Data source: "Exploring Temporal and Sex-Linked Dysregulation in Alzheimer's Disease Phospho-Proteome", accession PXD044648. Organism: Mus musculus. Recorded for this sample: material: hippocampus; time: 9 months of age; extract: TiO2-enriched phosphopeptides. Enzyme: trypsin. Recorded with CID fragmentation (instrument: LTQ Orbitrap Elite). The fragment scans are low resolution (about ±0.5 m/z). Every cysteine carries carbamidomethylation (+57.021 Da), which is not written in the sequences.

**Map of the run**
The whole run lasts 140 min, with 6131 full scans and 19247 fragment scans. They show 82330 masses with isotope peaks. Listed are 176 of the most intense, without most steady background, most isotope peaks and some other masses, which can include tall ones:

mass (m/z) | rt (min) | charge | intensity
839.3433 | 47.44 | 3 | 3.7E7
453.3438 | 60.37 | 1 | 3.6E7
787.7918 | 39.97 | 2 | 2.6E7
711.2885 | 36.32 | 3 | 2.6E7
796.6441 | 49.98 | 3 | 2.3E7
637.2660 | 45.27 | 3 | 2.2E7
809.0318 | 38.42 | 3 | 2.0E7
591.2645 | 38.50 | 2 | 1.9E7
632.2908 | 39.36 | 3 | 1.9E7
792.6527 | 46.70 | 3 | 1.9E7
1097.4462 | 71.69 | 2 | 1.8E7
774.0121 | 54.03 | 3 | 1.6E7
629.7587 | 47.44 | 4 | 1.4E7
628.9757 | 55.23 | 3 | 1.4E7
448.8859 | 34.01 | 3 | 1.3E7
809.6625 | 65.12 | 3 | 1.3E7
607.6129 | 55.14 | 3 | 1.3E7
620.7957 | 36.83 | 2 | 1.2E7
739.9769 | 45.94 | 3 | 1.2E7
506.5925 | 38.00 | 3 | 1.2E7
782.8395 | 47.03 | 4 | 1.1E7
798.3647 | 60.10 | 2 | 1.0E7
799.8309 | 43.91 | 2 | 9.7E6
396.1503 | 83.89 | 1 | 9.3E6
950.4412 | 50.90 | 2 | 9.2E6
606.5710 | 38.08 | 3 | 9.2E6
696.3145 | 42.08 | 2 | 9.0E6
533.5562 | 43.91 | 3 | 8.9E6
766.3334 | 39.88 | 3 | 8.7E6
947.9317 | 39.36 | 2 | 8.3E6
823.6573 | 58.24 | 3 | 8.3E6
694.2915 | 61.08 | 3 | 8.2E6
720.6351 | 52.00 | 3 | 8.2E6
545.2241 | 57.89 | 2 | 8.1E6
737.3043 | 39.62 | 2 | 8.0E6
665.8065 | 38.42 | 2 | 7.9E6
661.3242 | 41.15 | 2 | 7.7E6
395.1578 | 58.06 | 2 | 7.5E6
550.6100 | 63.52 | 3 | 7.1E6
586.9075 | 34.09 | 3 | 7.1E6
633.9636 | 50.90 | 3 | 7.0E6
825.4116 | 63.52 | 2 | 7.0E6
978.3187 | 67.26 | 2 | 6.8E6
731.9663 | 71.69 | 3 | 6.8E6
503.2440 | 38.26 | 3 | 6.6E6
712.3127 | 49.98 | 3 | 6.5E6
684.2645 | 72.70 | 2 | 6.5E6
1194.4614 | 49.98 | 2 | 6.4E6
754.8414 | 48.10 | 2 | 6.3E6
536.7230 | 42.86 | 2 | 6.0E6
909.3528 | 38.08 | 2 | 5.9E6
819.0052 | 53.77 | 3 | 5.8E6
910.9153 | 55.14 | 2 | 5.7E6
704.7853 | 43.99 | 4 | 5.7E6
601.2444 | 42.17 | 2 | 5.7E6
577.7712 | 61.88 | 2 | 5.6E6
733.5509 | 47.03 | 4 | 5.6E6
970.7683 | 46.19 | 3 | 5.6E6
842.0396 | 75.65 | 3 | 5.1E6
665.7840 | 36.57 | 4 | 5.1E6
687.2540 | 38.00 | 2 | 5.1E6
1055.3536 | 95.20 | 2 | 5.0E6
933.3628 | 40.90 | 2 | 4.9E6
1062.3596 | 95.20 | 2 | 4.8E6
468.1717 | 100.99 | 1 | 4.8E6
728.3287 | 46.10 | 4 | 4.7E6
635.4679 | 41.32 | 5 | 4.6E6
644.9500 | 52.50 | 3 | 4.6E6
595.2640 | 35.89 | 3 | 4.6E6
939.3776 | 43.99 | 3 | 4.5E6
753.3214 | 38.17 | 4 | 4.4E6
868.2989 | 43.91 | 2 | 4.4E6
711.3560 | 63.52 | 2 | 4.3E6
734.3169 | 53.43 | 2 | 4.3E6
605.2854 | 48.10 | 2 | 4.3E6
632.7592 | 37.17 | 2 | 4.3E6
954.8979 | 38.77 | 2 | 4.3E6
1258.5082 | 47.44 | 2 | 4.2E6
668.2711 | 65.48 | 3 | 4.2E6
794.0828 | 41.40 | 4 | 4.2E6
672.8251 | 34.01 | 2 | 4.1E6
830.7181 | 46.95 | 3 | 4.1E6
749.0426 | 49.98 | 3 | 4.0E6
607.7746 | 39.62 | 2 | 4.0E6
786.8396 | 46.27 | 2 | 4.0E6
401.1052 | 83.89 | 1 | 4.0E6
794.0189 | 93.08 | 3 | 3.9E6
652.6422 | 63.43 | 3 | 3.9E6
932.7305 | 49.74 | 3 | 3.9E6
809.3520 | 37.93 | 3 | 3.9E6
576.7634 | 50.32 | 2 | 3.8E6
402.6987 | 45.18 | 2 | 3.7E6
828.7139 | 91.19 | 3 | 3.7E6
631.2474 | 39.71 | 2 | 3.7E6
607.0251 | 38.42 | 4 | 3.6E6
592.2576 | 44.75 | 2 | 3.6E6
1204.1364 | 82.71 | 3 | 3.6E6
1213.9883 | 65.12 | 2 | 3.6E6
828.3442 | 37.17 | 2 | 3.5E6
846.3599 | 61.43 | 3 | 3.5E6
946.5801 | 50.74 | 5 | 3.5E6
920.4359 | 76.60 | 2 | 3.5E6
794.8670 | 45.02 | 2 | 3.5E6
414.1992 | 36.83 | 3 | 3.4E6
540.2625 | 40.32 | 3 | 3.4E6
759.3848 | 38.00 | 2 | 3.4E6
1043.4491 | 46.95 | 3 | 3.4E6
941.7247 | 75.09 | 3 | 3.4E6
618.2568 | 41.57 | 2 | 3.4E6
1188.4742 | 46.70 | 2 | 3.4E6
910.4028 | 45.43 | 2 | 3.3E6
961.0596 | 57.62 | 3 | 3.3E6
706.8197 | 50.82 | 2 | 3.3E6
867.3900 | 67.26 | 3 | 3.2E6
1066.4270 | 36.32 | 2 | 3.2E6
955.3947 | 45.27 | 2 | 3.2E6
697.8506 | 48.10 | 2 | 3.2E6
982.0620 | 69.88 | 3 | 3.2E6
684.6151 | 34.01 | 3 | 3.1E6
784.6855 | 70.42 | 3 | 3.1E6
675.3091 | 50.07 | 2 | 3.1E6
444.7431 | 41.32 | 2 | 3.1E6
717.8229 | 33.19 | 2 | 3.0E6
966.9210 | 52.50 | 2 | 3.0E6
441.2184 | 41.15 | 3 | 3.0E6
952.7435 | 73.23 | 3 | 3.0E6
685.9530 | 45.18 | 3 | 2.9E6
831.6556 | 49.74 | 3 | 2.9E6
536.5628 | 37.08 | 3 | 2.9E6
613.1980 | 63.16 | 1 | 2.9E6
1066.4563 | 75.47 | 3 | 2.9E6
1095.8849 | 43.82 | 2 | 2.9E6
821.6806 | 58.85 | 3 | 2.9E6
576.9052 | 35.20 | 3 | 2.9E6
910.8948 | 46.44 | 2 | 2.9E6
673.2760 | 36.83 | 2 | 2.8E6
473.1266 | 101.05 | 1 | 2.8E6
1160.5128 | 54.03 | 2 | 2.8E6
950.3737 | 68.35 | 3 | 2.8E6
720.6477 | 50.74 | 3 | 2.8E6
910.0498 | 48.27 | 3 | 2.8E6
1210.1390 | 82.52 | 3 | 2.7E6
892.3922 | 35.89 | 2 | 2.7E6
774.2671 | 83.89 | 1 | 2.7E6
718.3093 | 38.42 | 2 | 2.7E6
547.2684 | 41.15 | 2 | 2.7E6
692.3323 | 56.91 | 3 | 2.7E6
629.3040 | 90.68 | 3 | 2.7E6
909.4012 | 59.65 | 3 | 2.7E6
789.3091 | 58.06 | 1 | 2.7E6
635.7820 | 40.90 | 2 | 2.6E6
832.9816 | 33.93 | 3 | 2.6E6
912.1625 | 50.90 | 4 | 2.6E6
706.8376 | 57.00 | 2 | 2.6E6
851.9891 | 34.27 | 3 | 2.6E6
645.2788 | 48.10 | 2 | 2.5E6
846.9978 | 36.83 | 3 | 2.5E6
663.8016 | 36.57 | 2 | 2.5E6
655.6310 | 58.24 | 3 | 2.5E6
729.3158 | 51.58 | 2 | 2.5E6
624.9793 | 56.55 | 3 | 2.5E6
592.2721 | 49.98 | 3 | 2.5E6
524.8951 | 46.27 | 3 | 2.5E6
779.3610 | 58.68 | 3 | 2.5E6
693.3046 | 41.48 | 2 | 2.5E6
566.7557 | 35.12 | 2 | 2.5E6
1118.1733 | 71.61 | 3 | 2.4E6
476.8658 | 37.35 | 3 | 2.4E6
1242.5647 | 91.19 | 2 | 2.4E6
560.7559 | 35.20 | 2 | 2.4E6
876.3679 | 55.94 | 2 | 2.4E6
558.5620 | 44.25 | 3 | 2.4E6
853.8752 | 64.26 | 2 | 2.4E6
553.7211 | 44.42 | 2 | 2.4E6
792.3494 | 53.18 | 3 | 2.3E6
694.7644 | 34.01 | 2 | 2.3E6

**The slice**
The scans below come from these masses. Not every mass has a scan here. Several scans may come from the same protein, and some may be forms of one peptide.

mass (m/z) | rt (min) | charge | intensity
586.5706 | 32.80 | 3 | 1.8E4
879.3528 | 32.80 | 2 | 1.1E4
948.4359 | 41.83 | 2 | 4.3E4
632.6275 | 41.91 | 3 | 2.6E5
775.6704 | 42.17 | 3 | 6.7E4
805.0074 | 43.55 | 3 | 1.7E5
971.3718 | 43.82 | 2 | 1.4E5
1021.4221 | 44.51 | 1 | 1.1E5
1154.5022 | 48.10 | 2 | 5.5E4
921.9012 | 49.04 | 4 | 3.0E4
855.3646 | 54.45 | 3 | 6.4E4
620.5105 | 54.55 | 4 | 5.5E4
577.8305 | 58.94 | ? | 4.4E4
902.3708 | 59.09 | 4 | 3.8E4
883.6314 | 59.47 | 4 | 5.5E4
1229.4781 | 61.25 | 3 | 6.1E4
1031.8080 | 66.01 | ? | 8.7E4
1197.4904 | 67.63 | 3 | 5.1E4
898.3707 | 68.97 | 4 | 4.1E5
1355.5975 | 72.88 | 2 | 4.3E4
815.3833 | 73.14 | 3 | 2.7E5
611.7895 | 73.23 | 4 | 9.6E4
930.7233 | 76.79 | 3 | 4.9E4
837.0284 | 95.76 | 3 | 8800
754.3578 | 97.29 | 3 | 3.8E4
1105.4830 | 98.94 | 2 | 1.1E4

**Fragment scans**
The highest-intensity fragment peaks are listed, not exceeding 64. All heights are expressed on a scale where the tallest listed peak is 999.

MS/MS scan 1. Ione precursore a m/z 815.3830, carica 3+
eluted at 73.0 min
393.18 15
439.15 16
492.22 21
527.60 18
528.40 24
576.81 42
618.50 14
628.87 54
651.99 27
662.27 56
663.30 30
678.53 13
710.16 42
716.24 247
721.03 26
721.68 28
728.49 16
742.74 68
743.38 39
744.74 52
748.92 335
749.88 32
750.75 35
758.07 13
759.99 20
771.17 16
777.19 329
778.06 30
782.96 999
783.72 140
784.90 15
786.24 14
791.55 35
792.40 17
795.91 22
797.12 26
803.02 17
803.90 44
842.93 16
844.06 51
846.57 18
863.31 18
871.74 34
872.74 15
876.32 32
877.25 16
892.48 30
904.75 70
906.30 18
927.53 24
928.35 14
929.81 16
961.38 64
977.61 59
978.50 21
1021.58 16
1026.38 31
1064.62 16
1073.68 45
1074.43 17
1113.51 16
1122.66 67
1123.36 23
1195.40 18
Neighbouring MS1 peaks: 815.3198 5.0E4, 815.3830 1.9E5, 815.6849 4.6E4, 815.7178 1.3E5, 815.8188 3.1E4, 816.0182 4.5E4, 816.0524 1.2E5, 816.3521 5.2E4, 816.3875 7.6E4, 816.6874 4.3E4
Peptide matches:
1. SLPELDRDKSDS[+79.9663]ETEGLVFAR (confidence 80%)
2. SLPELDRDKS[+79.9663]DSETEGLVFAR (confidence 15%)
The doubt is over which residue is modified.
Source protein: Erythrocyte membrane protein band 4.1 like 1 (Epb41l1, E9PV14)
Assignments (top candidate):
y4 492.22
y6 662.27
y7 791.55
y8 892.48
y13++ 759.99
y19++ 1122.66
y19+++ 748.92
b11++ 628.87
b13++ 777.19
y19-H3PO4++ 1073.68
b16-H3PO4++ 871.74
b18-H3PO4++ 977.61
y19-H3PO4+++ or y18+++ 716.24
prec-H3PO4+++ 782.96
y7 isotope 792.40

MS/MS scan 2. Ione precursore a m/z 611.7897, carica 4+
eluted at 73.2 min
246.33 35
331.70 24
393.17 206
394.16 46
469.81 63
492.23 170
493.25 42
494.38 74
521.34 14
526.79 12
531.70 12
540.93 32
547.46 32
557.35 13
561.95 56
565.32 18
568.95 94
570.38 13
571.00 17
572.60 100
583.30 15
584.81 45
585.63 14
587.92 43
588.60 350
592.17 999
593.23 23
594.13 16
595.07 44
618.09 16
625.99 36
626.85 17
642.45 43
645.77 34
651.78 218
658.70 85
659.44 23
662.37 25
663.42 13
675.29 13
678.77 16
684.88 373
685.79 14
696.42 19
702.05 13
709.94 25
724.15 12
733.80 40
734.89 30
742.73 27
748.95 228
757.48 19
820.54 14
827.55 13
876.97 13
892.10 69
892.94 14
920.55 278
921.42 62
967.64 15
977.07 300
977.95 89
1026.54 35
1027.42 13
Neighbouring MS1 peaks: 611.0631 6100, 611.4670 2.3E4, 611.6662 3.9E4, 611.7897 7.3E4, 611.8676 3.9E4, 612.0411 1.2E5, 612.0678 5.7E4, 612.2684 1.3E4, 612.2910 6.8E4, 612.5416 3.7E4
Peptide matches:
1. S[+79.9663]LPELDRDKSDSETEGLVFAR (confidence 60%)
2. SLPELDRDKSDS[+79.9663]ETEGLVFAR (confidence 20%)
3. SLPELDRDKS[+79.9663]DSETEGLVFAR (confidence 15%)
The doubt is over which residue is modified.
Source protein: Erythrocyte membrane protein band 4.1 like 1 (Epb41l1, E9PV14)
Assignments (top candidate):
y3 393.17
y4 492.23
y6 662.37
y6++ 331.70
b15++ 892.10
b16++ 920.55
b17++ 977.07
b17+++ 651.78
b18++ 1026.54
b18+++ 684.88
a5 592.17
y3 isotope 394.16
y4 isotope 493.25

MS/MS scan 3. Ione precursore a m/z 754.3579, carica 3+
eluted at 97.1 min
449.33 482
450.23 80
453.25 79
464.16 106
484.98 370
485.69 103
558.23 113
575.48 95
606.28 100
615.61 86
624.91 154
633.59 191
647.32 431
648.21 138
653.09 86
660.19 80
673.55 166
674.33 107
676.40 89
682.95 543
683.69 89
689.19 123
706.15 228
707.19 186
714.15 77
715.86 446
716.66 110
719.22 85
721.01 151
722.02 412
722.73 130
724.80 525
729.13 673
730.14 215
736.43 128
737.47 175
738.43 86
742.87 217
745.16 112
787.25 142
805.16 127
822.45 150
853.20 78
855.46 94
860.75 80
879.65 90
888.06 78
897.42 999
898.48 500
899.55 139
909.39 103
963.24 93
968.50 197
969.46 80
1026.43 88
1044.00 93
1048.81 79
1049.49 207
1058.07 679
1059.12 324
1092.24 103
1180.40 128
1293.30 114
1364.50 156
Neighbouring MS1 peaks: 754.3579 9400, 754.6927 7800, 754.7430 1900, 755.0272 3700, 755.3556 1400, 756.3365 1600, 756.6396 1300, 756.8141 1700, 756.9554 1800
Peptide matches:
1. AS[+79.9663]TFCGTPDYIAPEILQGLK (confidence 45%)
2. ASTFCGT[+79.9663]PDYIAPEILQGLK (confidence 25%)
3. AST[+79.9663]FCGTPDYIAPEILQGLK (confidence 20%)
The doubt is over which residue is modified.
Source protein: Protein kinase C delta type (Prkcd, P28867)
Assignments (top candidate):
y5 558.23
y8 897.42
y8++ 449.33
y9 968.50
y9++ 484.98
y13++ 729.13
y16++ 888.06
b7 805.16
b10 1180.40
b11 1293.30
b12 1364.50
b12++ 682.95
b16++ 909.39
b19++ 1058.07
b6-H3PO4 606.28
b19-H2O++ 1048.81
b11++ or b5 647.32
prec-H3PO4+++ 722.02
y8 isotope 898.48
y9 isotope 969.46

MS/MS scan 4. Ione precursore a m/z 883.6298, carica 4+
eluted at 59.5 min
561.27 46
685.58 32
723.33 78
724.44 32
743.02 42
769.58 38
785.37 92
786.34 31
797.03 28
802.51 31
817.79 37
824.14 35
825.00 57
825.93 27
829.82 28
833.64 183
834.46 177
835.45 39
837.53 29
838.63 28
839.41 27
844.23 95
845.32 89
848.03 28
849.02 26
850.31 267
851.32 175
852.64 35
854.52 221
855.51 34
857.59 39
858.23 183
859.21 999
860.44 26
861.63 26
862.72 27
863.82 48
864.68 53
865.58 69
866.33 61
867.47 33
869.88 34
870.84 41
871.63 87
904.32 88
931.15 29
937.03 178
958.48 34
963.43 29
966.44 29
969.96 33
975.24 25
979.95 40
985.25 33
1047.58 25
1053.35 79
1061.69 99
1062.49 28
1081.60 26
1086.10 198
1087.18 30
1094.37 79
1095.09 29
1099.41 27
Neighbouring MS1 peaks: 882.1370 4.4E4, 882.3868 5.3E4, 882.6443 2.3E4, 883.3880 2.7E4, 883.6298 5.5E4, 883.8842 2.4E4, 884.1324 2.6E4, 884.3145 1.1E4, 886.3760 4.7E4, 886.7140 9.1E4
Peptide matches:
1. HLTQQDTRPAEQS[+79.9663]LDMDDKDYSEADGLSER selected as M+1 (confidence 35%)
2. HLTQQDT[+79.9663]RPAEQSLDMDDKDYSEADGLSER selected as M+1 (confidence 10%)
3. HLT[+79.9663]QQDTRPAEQSLDMDDKDYSEADGLSER selected as M+1 (confidence 5%)
4. something unlisted (confidence 50%)
The doubt is over which residue is modified.
Source protein: Erythrocyte membrane protein band 4.1 like 1 (Epb41l1, E9PV14), if the peptide is right
Assignments (top candidate):
y5 561.27
y24+++ 937.03
b6 723.33
prec-H3PO4++++ 859.21
b6 isotope 724.44

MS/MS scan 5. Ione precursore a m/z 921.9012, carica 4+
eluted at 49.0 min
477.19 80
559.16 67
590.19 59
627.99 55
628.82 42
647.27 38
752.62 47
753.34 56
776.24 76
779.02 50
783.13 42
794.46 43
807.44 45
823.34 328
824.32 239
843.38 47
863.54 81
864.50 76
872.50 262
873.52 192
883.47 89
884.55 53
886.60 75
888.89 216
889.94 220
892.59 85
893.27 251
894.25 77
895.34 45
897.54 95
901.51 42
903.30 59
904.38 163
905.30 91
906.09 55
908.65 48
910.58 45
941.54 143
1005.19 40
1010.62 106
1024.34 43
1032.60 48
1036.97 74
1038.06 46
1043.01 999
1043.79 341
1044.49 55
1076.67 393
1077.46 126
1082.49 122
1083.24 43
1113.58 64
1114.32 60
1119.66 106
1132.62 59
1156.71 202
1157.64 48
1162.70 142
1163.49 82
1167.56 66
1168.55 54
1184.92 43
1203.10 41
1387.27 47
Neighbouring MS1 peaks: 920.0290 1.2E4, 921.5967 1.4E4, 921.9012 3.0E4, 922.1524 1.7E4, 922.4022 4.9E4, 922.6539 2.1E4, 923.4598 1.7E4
Peptide matches:
1. AQEETPQQPEAAAAVTT[+79.9663]PVT[+79.9663]PAGHSHPETNSNEK (confidence 40%)
2. AQEETPQQPEAAAAVT[+79.9663]TPVT[+79.9663]PAGHSHPETNSNEK (confidence 20%)
3. AQEETPQQPEAAAAVTT[+79.9663]PVTPAGHS[+79.9663]HPETNSNEK (confidence 5%)
4. AQEETPQQPEAAAAVTT[+79.9663]PVTPAGHSHPET[+79.9663]NSNEK (confidence 5%)
5. something unlisted (confidence 30%)
The doubt is over which residue is modified.
Source protein: Erythrocyte membrane protein band 4.1 like 1 (Epb41l1, E9PV14), if the peptide is right
Assignments (top candidate):
y4 477.19
y17++ 941.54
y19++ 1082.49
y21++ 1167.56
y22++ 1203.10
y26++ 1387.27
y28+++ 1010.62
y29+++ 1043.01
y30+++ 1076.67
y31+++ 1119.66
y32+++ 1162.70
b5 559.16
y15-H3PO4++ 794.46
prec-H3PO4++++ 897.54

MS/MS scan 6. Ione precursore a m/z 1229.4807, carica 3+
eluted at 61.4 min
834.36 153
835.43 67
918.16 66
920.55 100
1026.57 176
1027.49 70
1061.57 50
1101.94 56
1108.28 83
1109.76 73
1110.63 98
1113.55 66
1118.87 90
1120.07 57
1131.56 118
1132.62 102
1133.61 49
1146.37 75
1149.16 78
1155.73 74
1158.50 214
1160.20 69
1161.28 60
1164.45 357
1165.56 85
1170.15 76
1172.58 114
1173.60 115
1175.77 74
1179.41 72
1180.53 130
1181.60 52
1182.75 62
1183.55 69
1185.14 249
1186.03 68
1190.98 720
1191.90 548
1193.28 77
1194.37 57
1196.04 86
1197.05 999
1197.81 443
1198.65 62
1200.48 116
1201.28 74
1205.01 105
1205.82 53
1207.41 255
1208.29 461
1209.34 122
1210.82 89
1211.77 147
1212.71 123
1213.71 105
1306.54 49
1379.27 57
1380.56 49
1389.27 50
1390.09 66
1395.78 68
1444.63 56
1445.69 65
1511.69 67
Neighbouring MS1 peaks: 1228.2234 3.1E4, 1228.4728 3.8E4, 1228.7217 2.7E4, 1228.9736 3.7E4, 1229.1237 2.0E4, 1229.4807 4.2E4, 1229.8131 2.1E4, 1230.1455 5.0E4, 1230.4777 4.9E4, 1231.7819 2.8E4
Peptide matches:
1. GPSS[+79.9663]QEDESGGLEDS[+79.9663]PDRGACSTPEM[+15.9949]PQFESVK (confidence 30%)
2. GPS[+79.9663]SQEDESGGLEDS[+79.9663]PDRGACSTPEM[+15.9949]PQFESVK (confidence 25%)
3. GPSSQEDES[+79.9663]GGLEDS[+79.9663]PDRGACSTPEM[+15.9949]PQFESVK (confidence 15%)
4. GPSS[+79.9663]QEDES[+79.9663]GGLEDSPDRGACSTPEM[+15.9949]PQFESVK (confidence 10%)
5. something unlisted (confidence 20%)
The doubt is over which residue is modified.
Source protein: Erythrocyte membrane protein band 4.1 like 1 (Epb41l1, E9PV14), if the peptide is right
Assignments (top candidate):
y7 834.36
y12 1395.78
y16++ 920.55
y18++ 1026.57
y25++ 1389.27
b21++ 1146.37
y20-H2O++ 1158.50
y10 or b12-NH3 1207.41
prec-H3PO4+++ 1197.05
y7 isotope 835.43

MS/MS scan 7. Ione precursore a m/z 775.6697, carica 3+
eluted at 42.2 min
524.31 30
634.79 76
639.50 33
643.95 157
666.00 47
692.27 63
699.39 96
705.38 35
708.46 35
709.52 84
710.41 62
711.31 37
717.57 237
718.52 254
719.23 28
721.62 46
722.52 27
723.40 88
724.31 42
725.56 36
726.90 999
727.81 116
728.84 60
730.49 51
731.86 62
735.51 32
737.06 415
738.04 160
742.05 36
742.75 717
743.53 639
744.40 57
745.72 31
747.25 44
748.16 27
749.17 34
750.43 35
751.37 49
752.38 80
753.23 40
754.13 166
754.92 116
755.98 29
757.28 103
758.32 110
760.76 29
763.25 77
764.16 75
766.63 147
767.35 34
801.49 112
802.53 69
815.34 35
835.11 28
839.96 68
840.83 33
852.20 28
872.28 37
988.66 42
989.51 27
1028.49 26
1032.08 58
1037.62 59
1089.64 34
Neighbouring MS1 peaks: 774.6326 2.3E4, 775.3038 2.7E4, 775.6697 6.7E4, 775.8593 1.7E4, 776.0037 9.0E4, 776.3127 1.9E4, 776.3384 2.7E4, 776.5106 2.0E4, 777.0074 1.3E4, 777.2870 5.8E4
Peptide matches:
1. HLTQQDTRPAEQS[+79.9663]LDM[+15.9949]DDK selected as M+1 (confidence 30%)
2. HLTQQDT[+79.9663]RPAEQSLDM[+15.9949]DDK selected as M+1 (confidence 10%)
3. something unlisted (confidence 60%)
The doubt is over which residue is modified.
Source protein: Erythrocyte membrane protein band 4.1 like 1 (Epb41l1, E9PV14), if the peptide is right
Assignments (top candidate):
y13++ 801.49
b6 723.40
b18+++ 726.90
prec-H3PO4+++ 742.75
b6 isotope 724.31

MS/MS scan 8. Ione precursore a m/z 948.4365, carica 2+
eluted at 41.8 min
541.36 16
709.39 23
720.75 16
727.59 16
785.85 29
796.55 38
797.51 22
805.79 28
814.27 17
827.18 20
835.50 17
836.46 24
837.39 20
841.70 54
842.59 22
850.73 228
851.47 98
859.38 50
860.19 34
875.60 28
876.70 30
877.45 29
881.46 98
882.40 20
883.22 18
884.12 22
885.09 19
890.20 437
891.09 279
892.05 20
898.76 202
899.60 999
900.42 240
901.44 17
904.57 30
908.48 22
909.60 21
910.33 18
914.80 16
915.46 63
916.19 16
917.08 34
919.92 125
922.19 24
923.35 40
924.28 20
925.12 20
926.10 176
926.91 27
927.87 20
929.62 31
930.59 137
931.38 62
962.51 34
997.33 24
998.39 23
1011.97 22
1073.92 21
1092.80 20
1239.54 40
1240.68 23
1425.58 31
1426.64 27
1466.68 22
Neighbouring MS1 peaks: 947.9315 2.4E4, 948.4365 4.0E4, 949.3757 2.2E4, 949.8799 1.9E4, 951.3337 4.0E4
Peptide matches:
1. RLPSSPAS[+79.9663]PSPKGT[+79.9663]PEK (confidence 85%)
2. RLPSSPASPS[+79.9663]PKGT[+79.9663]PEK (confidence 10%)
The doubt is over which residue is modified.
Source protein: Erythrocyte membrane protein band 4.1 like 1 (Epb41l1, E9PV14)
Assignments (top candidate):
y7 836.46
y8 923.35
b7 709.39
b8-NH3 859.38
b9-H3PO4 875.60
b10-H3PO4 962.51
prec-H3PO4++ 899.60
b8-NH3 isotope 860.19
y8 isotope 924.28

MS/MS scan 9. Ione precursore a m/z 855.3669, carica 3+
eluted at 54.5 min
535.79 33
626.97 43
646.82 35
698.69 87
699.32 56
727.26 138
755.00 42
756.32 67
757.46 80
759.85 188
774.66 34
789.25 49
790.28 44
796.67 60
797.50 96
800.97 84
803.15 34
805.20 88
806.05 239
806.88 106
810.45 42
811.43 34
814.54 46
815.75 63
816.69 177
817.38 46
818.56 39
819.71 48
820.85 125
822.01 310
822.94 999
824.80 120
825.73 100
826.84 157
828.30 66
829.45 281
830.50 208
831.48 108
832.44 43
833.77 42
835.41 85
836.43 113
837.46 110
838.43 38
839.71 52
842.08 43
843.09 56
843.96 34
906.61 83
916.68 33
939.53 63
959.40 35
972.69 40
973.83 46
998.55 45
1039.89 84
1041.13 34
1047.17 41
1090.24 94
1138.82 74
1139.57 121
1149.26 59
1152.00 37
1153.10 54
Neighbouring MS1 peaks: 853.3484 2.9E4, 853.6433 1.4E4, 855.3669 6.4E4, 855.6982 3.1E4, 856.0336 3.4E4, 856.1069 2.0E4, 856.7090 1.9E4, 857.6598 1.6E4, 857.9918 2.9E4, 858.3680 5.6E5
Peptide matches:
1. TGEPSPPHDVLHEPPDTVS[+79.9663]DDDK (confidence 55%)
2. TGEPSPPHDVLHEPPDT[+79.9663]VSDDDK (confidence 30%)
The doubt is over which residue is modified.
Source protein: RalA-binding protein 1 (Ralbp1, Q62172)
Assignments (top candidate):
y18++ 1047.17
y20+++ 759.85
b21++ 1152.00
b13++ or y18+++ 698.69
y20-H3PO4++ or y19++ 1090.24
prec-H3PO4+++ 822.94

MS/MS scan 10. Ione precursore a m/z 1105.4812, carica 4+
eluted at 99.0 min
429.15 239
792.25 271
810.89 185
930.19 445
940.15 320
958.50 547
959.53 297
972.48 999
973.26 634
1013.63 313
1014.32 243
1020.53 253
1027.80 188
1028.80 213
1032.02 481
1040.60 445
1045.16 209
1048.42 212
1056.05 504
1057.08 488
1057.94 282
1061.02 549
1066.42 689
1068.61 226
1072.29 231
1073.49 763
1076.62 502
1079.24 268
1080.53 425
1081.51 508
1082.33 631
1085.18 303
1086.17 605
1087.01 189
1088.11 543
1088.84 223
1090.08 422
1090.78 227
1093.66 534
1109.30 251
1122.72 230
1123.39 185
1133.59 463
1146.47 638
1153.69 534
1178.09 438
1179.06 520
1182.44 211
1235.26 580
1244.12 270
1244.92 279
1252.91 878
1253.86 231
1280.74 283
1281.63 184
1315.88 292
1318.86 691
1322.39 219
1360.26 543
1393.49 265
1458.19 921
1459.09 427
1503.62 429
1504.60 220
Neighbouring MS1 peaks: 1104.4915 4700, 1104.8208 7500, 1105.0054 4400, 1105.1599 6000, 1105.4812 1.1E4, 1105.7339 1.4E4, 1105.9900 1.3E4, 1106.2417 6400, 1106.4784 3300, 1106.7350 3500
Peptide matches:
1. TSEFPTPLFSGPLEPVACGSVISEGS[+79.9663]PLTEQEESS[+79.9663]PSHDR selected as M+1 (confidence 40%)
2. TSEFPTPLFSGPLEPVACGSVISEGS[+79.9663]PLTEQEES[+79.9663]SPSHDR selected as M+1 (confidence 10%)
3. TSEFPTPLFSGPLEPVACGSVISEGS[+79.9663]PLTEQEESSPS[+79.9663]HDR selected as M+1 (confidence 10%)
4. TSEFPTPLFSGPLEPVACGSVISEGSPLTEQEESS[+79.9663]PS[+79.9663]HDR selected as M+1 (confidence 5%)
5. something unlisted (confidence 35%)
The doubt is over which residue is modified.
Source protein: SRSF protein kinase 2 (Srpk2, O54781), if the peptide is right
Assignments (top candidate):
y9 1123.39
y16++ 958.50
y18++ 1066.42
y22++ 1244.92
y24++ 1360.26
y26++ 1458.19
y26+++ 972.48
y31+++ 1133.59
y34+++ 1252.91
y36+++ 1318.86
b9 1020.53
b14 1503.62
b25++ 1280.74
b14 isotope 1504.60

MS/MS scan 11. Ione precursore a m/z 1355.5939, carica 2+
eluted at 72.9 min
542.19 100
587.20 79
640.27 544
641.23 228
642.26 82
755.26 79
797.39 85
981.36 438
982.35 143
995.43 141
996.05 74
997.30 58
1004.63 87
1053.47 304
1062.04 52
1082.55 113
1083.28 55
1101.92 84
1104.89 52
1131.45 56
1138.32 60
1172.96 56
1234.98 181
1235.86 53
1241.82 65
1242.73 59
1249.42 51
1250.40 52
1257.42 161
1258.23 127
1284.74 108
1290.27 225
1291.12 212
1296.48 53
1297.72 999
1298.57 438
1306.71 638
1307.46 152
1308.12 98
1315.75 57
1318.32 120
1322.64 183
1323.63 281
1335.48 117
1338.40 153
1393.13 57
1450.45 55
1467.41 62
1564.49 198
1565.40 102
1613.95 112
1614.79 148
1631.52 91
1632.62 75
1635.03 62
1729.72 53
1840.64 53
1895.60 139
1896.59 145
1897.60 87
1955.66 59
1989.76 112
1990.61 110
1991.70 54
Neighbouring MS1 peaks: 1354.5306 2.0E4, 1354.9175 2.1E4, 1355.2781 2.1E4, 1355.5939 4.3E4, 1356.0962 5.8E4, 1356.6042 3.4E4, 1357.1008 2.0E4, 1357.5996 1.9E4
Peptide matches:
1. GAIYSIPISEDGGGGSS[+79.9663]TPEDPAEAPR (confidence 70%)
2. GAIYSIPISEDGGGGSST[+79.9663]PEDPAEAPR (confidence 15%)
3. GAIYSIPISEDGGGGS[+79.9663]STPEDPAEAPR (confidence 10%)
The doubt is over which residue is modified.
Source protein: Brevican core protein (Bcan, Q61361)
Assignments (top candidate):
y6 640.27
y7 755.26
y9 981.36
y10 1082.55
y11 1249.42
y14 1450.45
y16 1564.49
y19 1895.60
y21++ 1053.47
y24++ 1234.98
b18 1729.72
b20 1955.66
y23-H3PO4++ 1104.89
b6-H2O 587.20
b8-H2O 797.39
y21-H3PO4++ or y20++ 1004.63
prec-H3PO4++ 1306.71
y6 isotope 641.23
y9 isotope 982.35
y16 isotope 1565.40
y19 isotope 1896.59

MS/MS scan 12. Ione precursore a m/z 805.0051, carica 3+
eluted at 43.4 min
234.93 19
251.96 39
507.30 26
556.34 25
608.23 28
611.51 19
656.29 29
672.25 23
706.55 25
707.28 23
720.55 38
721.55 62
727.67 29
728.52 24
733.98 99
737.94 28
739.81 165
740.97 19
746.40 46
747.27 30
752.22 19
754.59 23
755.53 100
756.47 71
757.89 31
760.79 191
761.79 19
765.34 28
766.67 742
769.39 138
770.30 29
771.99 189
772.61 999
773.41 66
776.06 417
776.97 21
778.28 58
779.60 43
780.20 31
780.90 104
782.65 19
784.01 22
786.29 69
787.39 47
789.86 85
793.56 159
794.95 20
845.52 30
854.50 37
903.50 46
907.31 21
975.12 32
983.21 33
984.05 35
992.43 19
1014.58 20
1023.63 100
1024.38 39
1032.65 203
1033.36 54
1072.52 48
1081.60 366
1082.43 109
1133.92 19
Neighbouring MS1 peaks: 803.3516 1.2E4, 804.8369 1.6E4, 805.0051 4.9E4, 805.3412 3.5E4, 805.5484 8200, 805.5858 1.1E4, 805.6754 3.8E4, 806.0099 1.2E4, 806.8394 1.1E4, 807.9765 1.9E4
Peptide matches:
1. NHPGSDTS[+79.9663]PEAEAS[+79.9663]SGGGGVALKK (confidence 40%)
2. NHPGSDTS[+79.9663]PEAEASS[+79.9663]GGGGVALKK (confidence 40%)
3. NHPGSDT[+79.9663]SPEAEAS[+79.9663]SGGGGVALKK (confidence 10%)
4. NHPGSDT[+79.9663]SPEAEASS[+79.9663]GGGGVALKK (confidence 10%)
The doubt is over which residue is modified.
Source protein: Large neutral amino acids transporter small subunit 2 (Slc7a8, Q9QXW9)
Assignments (top candidate):
y12++ 556.34
y18++ 903.50
y22++ 1081.60
b6 608.23
y18-H3PO4++ 854.50
y21-H3PO4++ 984.05
b8-H3PO4 778.28
b15-H3PO4++ 765.34
b16-H3PO4++ 793.56
y16-H2O++ or y16-NH3++ 760.79
y16++ or y9-NH3 769.39
y22-H3PO4++ or y21++ 1032.65
prec-H3PO4+++ 772.61

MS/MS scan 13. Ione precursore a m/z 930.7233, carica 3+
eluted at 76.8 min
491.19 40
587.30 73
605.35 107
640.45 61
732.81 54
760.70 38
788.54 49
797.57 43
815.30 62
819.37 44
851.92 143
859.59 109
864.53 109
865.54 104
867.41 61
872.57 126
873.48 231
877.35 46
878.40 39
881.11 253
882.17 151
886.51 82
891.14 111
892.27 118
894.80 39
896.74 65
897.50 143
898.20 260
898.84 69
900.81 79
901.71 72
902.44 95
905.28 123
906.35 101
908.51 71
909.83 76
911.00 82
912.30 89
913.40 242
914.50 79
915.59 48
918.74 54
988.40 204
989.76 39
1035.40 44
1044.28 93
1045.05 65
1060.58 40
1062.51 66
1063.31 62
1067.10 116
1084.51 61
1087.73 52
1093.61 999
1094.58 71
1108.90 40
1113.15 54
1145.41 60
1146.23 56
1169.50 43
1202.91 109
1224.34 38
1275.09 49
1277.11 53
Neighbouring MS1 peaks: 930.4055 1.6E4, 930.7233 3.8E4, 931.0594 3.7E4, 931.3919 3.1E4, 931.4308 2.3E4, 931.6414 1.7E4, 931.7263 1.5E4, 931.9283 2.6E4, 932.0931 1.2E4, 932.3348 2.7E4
Peptide matches:
1. GAIYSIPISEDGGGGS[+79.9663]ST[+79.9663]PEDPAEAPR (confidence 30%)
2. GAIYSIPISEDGGGGSS[+79.9663]T[+79.9663]PEDPAEAPR (confidence 25%)
3. GAIYSIPISEDGGGGS[+79.9663]S[+79.9663]TPEDPAEAPR (confidence 15%)
4. GAIYSIPIS[+79.9663]EDGGGGSST[+79.9663]PEDPAEAPR (confidence 5%)
5. something unlisted (confidence 25%)
The doubt is over which residue is modified.
Source protein: Brevican core protein (Bcan, Q61361)
Assignments (top candidate):
y6 640.45
y19++ 988.40
y21++ 1093.61
y24++ 1275.09
b6 605.35
b9 902.44
y8-NH3 867.41
y10-NH3 1145.41
b6-H2O 587.30
b21-H2O++ 1067.10
b18++ or b19-H3PO4++ 905.28
prec-H3PO4+++ 898.20

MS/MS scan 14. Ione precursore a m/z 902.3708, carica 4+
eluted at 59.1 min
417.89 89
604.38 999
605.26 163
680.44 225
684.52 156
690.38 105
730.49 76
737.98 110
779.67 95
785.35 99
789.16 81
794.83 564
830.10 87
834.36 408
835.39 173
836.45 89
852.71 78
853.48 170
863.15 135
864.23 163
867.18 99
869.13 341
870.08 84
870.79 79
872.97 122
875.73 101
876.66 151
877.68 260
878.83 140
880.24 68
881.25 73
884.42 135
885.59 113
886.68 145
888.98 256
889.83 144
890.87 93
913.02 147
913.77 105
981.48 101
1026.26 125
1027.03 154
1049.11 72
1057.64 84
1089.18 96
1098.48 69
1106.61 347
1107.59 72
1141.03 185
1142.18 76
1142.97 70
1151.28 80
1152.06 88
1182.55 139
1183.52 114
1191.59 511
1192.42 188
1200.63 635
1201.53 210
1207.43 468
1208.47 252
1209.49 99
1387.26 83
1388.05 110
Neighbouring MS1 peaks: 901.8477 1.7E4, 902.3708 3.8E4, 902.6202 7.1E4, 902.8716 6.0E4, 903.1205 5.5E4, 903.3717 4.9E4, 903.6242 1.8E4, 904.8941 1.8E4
Peptide matches:
1. GPSSQEDESGGLEDS[+79.9663]PDRGACSTPEM[+15.9949]PQFESVK (confidence 35%)
2. GPSSQEDES[+79.9663]GGLEDSPDRGACSTPEM[+15.9949]PQFESVK (confidence 20%)
3. GPSS[+79.9663]QEDESGGLEDSPDRGACSTPEM[+15.9949]PQFESVK (confidence 15%)
4. GPS[+79.9663]SQEDESGGLEDSPDRGACSTPEM[+15.9949]PQFESVK (confidence 15%)
The doubt is over which residue is modified.
Source protein: Erythrocyte membrane protein band 4.1 like 1 (Epb41l1, E9PV14)
Assignments (top candidate):
y7 834.36
y7++ 417.89
y8 981.48
y10 1207.43
y10++ 604.38
b17++ 884.42
b21++ 1106.61
b23++ 1200.63
b26++ 1387.26
b21-H3PO4++ 1057.64
b22-H2O++ 1141.03
b23-H2O++ 1191.59
b20++ or y18++ 1026.26
y10 isotope 1208.47

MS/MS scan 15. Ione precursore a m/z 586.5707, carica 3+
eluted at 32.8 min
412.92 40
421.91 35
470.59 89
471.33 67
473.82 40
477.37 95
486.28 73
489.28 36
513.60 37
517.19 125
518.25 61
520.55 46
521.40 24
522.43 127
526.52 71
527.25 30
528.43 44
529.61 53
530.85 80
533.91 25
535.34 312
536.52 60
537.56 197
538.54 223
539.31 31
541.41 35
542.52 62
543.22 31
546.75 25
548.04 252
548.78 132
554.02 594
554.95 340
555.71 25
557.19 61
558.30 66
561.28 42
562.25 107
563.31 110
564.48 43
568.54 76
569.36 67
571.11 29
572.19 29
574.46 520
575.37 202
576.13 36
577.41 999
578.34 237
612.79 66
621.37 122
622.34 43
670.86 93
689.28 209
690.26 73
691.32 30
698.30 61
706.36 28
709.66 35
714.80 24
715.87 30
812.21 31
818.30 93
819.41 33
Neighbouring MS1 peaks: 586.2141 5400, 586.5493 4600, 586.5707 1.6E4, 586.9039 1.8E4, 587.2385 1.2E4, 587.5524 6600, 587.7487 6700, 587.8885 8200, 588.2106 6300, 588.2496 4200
Peptide matches:
1. RSS[+79.9663]SAENQEGDPGTDK (confidence 35%)
2. RS[+79.9663]SSAENQEGDPGTDK (confidence 30%)
3. RSSS[+79.9663]AENQEGDPGTDK (confidence 25%)
The doubt is over which residue is modified.
Source protein: Histone-lysine N-methyltransferase NSD2 (Nsd2, Q8BVE8)
Assignments (top candidate):
y5 517.19
y7 689.28
y8 818.30
y10++ 530.85
b7 812.21
b8++ 470.59
b9++ 535.34
b11++ 621.37
b9-H3PO4++ 486.28
prec-H3PO4+++ 554.02
y7 isotope 690.26
y8 isotope 819.41

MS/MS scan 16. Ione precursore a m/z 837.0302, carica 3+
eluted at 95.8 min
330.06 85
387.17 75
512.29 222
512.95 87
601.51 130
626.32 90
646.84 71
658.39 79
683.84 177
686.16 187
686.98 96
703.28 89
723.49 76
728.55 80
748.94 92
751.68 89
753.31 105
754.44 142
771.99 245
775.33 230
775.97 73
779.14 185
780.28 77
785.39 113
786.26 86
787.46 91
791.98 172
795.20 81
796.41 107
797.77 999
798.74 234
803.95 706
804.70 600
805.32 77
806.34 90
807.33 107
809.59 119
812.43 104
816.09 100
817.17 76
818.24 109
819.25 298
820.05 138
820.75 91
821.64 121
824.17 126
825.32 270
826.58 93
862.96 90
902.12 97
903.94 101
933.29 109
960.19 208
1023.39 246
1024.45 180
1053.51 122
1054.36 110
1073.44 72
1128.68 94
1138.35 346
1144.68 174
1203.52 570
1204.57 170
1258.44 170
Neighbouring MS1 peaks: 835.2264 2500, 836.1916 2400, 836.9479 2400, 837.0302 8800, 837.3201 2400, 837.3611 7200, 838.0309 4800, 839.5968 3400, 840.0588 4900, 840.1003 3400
Peptide matches:
1. DEDDVEQELANLDPTWVES[+79.9663]PK (confidence 90%)
Source protein: SRSF protein kinase 2 (Srpk2, O54781)
Assignments:
y6 825.32
y8 1023.39
y8++ 512.29
y9 1138.35
y10++ 626.32
y13++ 775.33
y15++ 903.94
b6 703.28
b8 960.19
b9 1073.44
b11 1258.44
y6-H2O 807.33
prec-H3PO4+++ 803.95
y8 isotope 1024.45

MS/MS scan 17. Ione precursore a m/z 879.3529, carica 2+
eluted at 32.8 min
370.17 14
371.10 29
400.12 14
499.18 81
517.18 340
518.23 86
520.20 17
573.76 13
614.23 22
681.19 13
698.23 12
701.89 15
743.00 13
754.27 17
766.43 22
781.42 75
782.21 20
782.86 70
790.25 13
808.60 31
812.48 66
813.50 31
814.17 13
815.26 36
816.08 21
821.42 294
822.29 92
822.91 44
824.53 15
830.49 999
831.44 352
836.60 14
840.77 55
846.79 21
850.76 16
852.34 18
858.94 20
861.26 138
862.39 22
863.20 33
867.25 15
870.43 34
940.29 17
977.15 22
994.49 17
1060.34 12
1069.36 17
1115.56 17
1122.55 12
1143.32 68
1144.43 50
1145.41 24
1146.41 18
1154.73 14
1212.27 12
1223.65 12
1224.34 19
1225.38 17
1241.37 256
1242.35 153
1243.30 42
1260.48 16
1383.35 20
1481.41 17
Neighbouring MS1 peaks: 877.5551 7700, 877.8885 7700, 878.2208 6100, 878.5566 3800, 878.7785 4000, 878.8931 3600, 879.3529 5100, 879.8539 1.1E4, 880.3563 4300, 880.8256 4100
Peptide matches:
1. RSSS[+79.9663]AENQEGDPGTDK (confidence 35%)
2. RS[+79.9663]SSAENQEGDPGTDK (confidence 30%)
3. RSS[+79.9663]SAENQEGDPGTDK (confidence 25%)
The doubt is over which residue is modified.
Source protein: Histone-lysine N-methyltransferase NSD2 (Nsd2, Q8BVE8)
Assignments (top candidate):
y5 517.18
b7 812.48
b11 1241.37
y5-H2O 499.18
y6-H2O 614.23
b4-H3PO4 400.12
b11-H3PO4 1143.32
prec-H3PO4++ 830.49
prec-H2O++ 870.43
y5 isotope 518.23
b7 isotope 813.50
b11-H3PO4 isotope 1144.43
b11 isotope 1242.35

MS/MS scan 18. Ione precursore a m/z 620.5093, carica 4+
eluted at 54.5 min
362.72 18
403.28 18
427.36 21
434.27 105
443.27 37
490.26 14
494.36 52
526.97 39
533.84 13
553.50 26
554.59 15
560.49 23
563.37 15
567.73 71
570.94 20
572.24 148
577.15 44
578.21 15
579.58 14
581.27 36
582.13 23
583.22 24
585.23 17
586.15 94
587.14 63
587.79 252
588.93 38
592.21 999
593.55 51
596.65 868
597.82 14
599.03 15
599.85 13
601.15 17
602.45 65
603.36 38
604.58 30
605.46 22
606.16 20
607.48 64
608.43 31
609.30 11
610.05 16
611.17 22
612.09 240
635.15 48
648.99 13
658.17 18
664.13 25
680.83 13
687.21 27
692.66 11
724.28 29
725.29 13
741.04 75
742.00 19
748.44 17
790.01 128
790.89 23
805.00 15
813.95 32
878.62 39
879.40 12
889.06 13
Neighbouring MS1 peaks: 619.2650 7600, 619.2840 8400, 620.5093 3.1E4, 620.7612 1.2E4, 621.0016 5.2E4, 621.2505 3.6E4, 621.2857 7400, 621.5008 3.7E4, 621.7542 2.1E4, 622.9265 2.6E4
Peptide matches:
1. ASPALGSGHHDGSGDS[+79.9663]LEM[+15.9949]SSLDR (confidence 35%)
2. AS[+79.9663]PALGSGHHDGSGDSLEM[+15.9949]SSLDR (confidence 35%)
3. ASPALGSGHHDGS[+79.9663]GDSLEM[+15.9949]SSLDR (confidence 10%)
4. ASPALGS[+79.9663]GHHDGSGDSLEM[+15.9949]SSLDR (confidence 5%)
The doubt is over which residue is modified.
Source protein: Mitochondrial import receptor subunit TOM70 (Tomm70, Q9CZW5)
Assignments (top candidate):
y5 577.15
y6 724.28
b13++ 587.79
b17++ 813.95
b18+++ 586.15
y5 isotope 578.21
y6 isotope 725.29

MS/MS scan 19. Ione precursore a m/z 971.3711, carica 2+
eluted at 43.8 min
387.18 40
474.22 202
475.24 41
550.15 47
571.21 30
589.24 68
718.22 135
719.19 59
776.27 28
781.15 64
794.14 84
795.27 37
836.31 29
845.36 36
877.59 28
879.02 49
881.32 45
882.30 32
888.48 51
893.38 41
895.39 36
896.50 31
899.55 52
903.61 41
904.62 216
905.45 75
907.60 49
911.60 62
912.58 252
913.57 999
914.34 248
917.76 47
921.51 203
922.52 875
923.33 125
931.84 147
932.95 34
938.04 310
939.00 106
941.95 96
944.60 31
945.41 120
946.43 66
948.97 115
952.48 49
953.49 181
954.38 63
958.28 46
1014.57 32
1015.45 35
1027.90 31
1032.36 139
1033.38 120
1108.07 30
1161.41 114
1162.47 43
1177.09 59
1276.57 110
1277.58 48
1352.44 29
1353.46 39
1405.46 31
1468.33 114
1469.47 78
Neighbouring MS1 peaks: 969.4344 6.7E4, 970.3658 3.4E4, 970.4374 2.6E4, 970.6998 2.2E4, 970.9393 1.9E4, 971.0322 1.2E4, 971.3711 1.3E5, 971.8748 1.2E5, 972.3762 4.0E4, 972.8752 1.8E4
Peptide matches:
1. GPS[+79.9663]SQEDESGGLEDSPDR (confidence 55%)
2. GPSS[+79.9663]QEDESGGLEDSPDR (confidence 45%)
The doubt is over which residue is modified.
Source protein: Erythrocyte membrane protein band 4.1 like 1 (Epb41l1, E9PV14)
Assignments (top candidate):
y3 387.18
y4 474.22
y5 589.24
y6 718.22
y8 888.48
y9 945.41
y10 1032.36
y11 1161.41
y12 1276.57
y13 1405.46
b7 781.15
b13 1353.46
b14 1468.33
y5-H2O 571.21
y10-NH3 1015.45
y16-H3PO4++ 845.36
prec-H3PO4++ 922.52
y4 isotope 475.24
y6 isotope 719.19
y9 isotope 946.43
y11 isotope 1162.47
y12 isotope 1277.58
b14 isotope 1469.47

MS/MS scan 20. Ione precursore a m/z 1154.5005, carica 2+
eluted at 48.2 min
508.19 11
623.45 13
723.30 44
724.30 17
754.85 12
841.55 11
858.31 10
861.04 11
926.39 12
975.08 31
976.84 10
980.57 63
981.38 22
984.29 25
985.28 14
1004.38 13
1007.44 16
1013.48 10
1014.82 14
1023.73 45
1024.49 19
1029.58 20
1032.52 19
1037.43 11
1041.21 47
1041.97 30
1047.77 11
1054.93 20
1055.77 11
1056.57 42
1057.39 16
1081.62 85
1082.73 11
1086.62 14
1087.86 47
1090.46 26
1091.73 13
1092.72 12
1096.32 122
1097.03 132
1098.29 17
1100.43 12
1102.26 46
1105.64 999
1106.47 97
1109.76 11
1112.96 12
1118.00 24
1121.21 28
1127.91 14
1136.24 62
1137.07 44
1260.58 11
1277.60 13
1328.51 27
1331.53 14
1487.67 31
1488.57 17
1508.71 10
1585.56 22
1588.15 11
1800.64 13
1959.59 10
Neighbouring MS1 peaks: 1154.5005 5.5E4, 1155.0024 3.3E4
Peptide matches:
1. HLTQQDTRPAEQS[+79.9663]LDMDDK (confidence 98%)
Source protein: Erythrocyte membrane protein band 4.1 like 1 (Epb41l1, E9PV14)
Assignments:
y11 1328.51
y13 1585.56
b6 723.30
b8 980.57
b18++ 1081.62
y13-H3PO4 1487.67
b17-H3PO4++ 975.08
prec-H3PO4++ 1105.64
b6 isotope 724.30
b8 isotope 981.38
y13-H3PO4 isotope 1488.57

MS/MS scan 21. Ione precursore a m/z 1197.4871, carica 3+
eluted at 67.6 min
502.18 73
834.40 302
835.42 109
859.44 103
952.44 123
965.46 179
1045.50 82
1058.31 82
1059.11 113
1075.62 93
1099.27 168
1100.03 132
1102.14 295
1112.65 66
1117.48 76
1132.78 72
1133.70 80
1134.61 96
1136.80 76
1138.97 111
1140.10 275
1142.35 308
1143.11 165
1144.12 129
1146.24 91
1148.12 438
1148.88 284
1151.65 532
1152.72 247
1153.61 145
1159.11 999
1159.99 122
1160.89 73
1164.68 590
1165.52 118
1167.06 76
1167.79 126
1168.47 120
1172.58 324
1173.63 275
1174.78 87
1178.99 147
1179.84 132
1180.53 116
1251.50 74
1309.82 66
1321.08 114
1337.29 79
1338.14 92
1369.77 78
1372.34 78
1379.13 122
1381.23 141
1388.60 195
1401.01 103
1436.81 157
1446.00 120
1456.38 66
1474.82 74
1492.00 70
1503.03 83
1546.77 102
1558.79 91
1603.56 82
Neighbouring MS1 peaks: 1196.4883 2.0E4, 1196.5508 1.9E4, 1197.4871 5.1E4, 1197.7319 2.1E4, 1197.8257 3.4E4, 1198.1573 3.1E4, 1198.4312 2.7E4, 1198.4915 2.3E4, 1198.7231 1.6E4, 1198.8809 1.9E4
Peptide matches:
1. GPSSQEDESGGLEDSPDRGACST[+79.9663]PEMPQFESVK (confidence 65%)
2. GPSSQEDESGGLEDSPDRGACS[+79.9663]TPEMPQFESVK (confidence 20%)
The doubt is over which residue is modified.
Source protein: Erythrocyte membrane protein band 4.1 like 1 (Epb41l1, E9PV14)
Assignments (top candidate):
y7 834.40
y8 965.46
y16++ 952.44
y19++ 1102.14
y20++ 1159.11
y25++ 1381.23
y26++ 1446.00
y27++ 1503.03
y28+++ 1045.50
y30+++ 1117.48
b14 1388.60
b26++ 1379.13
b28++ 1492.00
y26-H2O++ 1436.81
y28-H2O++ 1558.79
y32-H2O+++ 1172.58
b23-H3PO4++ 1151.65
prec-H3PO4+++ 1164.68
y7 isotope 835.42

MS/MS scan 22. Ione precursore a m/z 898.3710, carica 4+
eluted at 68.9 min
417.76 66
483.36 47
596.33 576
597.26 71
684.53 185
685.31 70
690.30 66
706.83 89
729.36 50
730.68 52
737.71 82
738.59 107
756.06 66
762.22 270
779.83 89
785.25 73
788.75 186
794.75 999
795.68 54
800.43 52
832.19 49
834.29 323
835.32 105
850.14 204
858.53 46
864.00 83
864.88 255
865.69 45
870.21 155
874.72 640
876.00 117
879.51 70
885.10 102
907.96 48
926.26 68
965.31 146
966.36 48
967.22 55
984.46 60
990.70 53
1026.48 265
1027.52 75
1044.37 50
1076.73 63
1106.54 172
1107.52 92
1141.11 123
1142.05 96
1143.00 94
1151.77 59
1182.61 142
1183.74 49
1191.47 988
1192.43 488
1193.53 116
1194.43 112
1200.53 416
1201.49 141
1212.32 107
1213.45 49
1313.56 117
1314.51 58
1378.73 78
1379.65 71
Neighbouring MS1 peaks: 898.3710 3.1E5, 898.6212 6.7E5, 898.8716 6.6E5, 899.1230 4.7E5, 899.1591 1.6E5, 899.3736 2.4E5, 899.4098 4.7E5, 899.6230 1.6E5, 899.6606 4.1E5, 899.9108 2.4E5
Peptide matches:
1. GPSS[+79.9663]QEDESGGLEDSPDRGACSTPEMPQFESVK (confidence 30%)
2. GPS[+79.9663]SQEDESGGLEDSPDRGACSTPEMPQFESVK (confidence 25%)
3. GPSSQEDESGGLEDS[+79.9663]PDRGACSTPEMPQFESVK (confidence 15%)
4. GPSSQEDES[+79.9663]GGLEDSPDRGACSTPEMPQFESVK (confidence 15%)
The doubt is over which residue is modified.
Source protein: Erythrocyte membrane protein band 4.1 like 1 (Epb41l1, E9PV14)
Assignments (top candidate):
y7 834.29
y7++ 417.76
y8 965.31
y8++ 483.36
y10 1191.47
y10++ 596.33
y12++ 690.30
b19++ 990.70
b20++ 1026.48
b21++ 1106.54
b23++ 1200.53
b25++ 1313.56
y8 isotope 966.36
y10 isotope 1192.43

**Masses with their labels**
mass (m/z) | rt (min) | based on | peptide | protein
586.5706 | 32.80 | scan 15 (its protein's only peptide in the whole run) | RSS[+79.9663]SAENQEGDPGTDK (site uncertain) | Nsd2 (rests on one peptide)
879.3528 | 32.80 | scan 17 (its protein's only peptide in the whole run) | RSSS[+79.9663]AENQEGDPGTDK (site uncertain) | Nsd2 (rests on one peptide)
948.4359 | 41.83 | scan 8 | RLPSSPAS[+79.9663]PSPKGT[+79.9663]PEK (site uncertain) | Epb41l1
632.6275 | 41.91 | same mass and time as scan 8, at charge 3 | RLPSSPAS[+79.9663]PSPKGT[+79.9663]PEK (site uncertain) | Epb41l1
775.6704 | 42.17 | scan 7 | HLTQQDTRPAEQS[+79.9663]LDM[+15.9949]DDK selected as M+1 (only a guess) | Epb41l1, if the peptide is right
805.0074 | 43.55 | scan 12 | NHPGSDTS[+79.9663]PEAEAS[+79.9663]SGGGGVALKK (site uncertain) | Slc7a8
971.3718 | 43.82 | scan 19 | GPS[+79.9663]SQEDESGGLEDSPDR (site uncertain) | Epb41l1
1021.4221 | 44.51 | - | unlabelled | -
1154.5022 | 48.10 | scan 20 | HLTQQDTRPAEQS[+79.9663]LDMDDK | Epb41l1
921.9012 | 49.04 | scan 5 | AQEETPQQPEAAAAVTT[+79.9663]PVT[+79.9663]PAGHSHPETNSNEK (only a guess) | Epb41l1, if the peptide is right
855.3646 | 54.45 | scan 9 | TGEPSPPHDVLHEPPDTVS[+79.9663]DDDK (site uncertain) | Ralbp1
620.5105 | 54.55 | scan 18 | ASPALGSGHHDGSGDS[+79.9663]LEM[+15.9949]SSLDR (site uncertain) | Tomm70
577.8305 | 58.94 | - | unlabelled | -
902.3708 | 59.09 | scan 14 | GPSSQEDESGGLEDS[+79.9663]PDRGACSTPEM[+15.9949]PQFESVK (site uncertain) | Epb41l1
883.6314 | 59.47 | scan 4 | HLTQQDTRPAEQS[+79.9663]LDMDDKDYSEADGLSER selected as M+1 (only a guess) | Epb41l1, if the peptide is right
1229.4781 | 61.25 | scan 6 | GPSS[+79.9663]QEDESGGLEDS[+79.9663]PDRGACSTPEM[+15.9949]PQFESVK (only a guess) | Epb41l1, if the peptide is right
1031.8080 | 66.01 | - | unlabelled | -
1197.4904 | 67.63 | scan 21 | GPSSQEDESGGLEDSPDRGACST[+79.9663]PEMPQFESVK (site uncertain) | Epb41l1
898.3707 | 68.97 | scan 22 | GPSS[+79.9663]QEDESGGLEDSPDRGACSTPEMPQFESVK (site uncertain) | Epb41l1
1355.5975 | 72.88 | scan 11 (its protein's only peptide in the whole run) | GAIYSIPISEDGGGGSS[+79.9663]TPEDPAEAPR (site uncertain) | Bcan (rests on one peptide)
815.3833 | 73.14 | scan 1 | SLPELDRDKSDS[+79.9663]ETEGLVFAR (site uncertain) | Epb41l1
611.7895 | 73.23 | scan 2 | S[+79.9663]LPELDRDKSDSETEGLVFAR (site uncertain) | Epb41l1
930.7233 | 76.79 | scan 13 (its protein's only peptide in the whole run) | GAIYSIPISEDGGGGS[+79.9663]ST[+79.9663]PEDPAEAPR (site uncertain) | Bcan (rests on one peptide)
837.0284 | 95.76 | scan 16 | DEDDVEQELANLDPTWVES[+79.9663]PK | Srpk2
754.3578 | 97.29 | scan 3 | AS[+79.9663]TFCGTPDYIAPEILQGLK (site uncertain) | Prkcd
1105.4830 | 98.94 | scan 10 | TSEFPTPLFSGPLEPVACGSVISEGS[+79.9663]PLTEQEESS[+79.9663]PSHDR selected as M+1 (only a guess) | Srpk2, if the peptide is right

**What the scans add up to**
- Scans 1, 2, 8, 14, 19, 20, 21 and 22: 5 peptides of Erythrocyte membrane protein band 4.1 like 1 (Epb41l1, E9PV14). These scans cover residues 48-66, 536-552, 1316-1336 and 1340-1372 of its 1556 residues. Scans 4, 5, 6 and 7 may belong here too.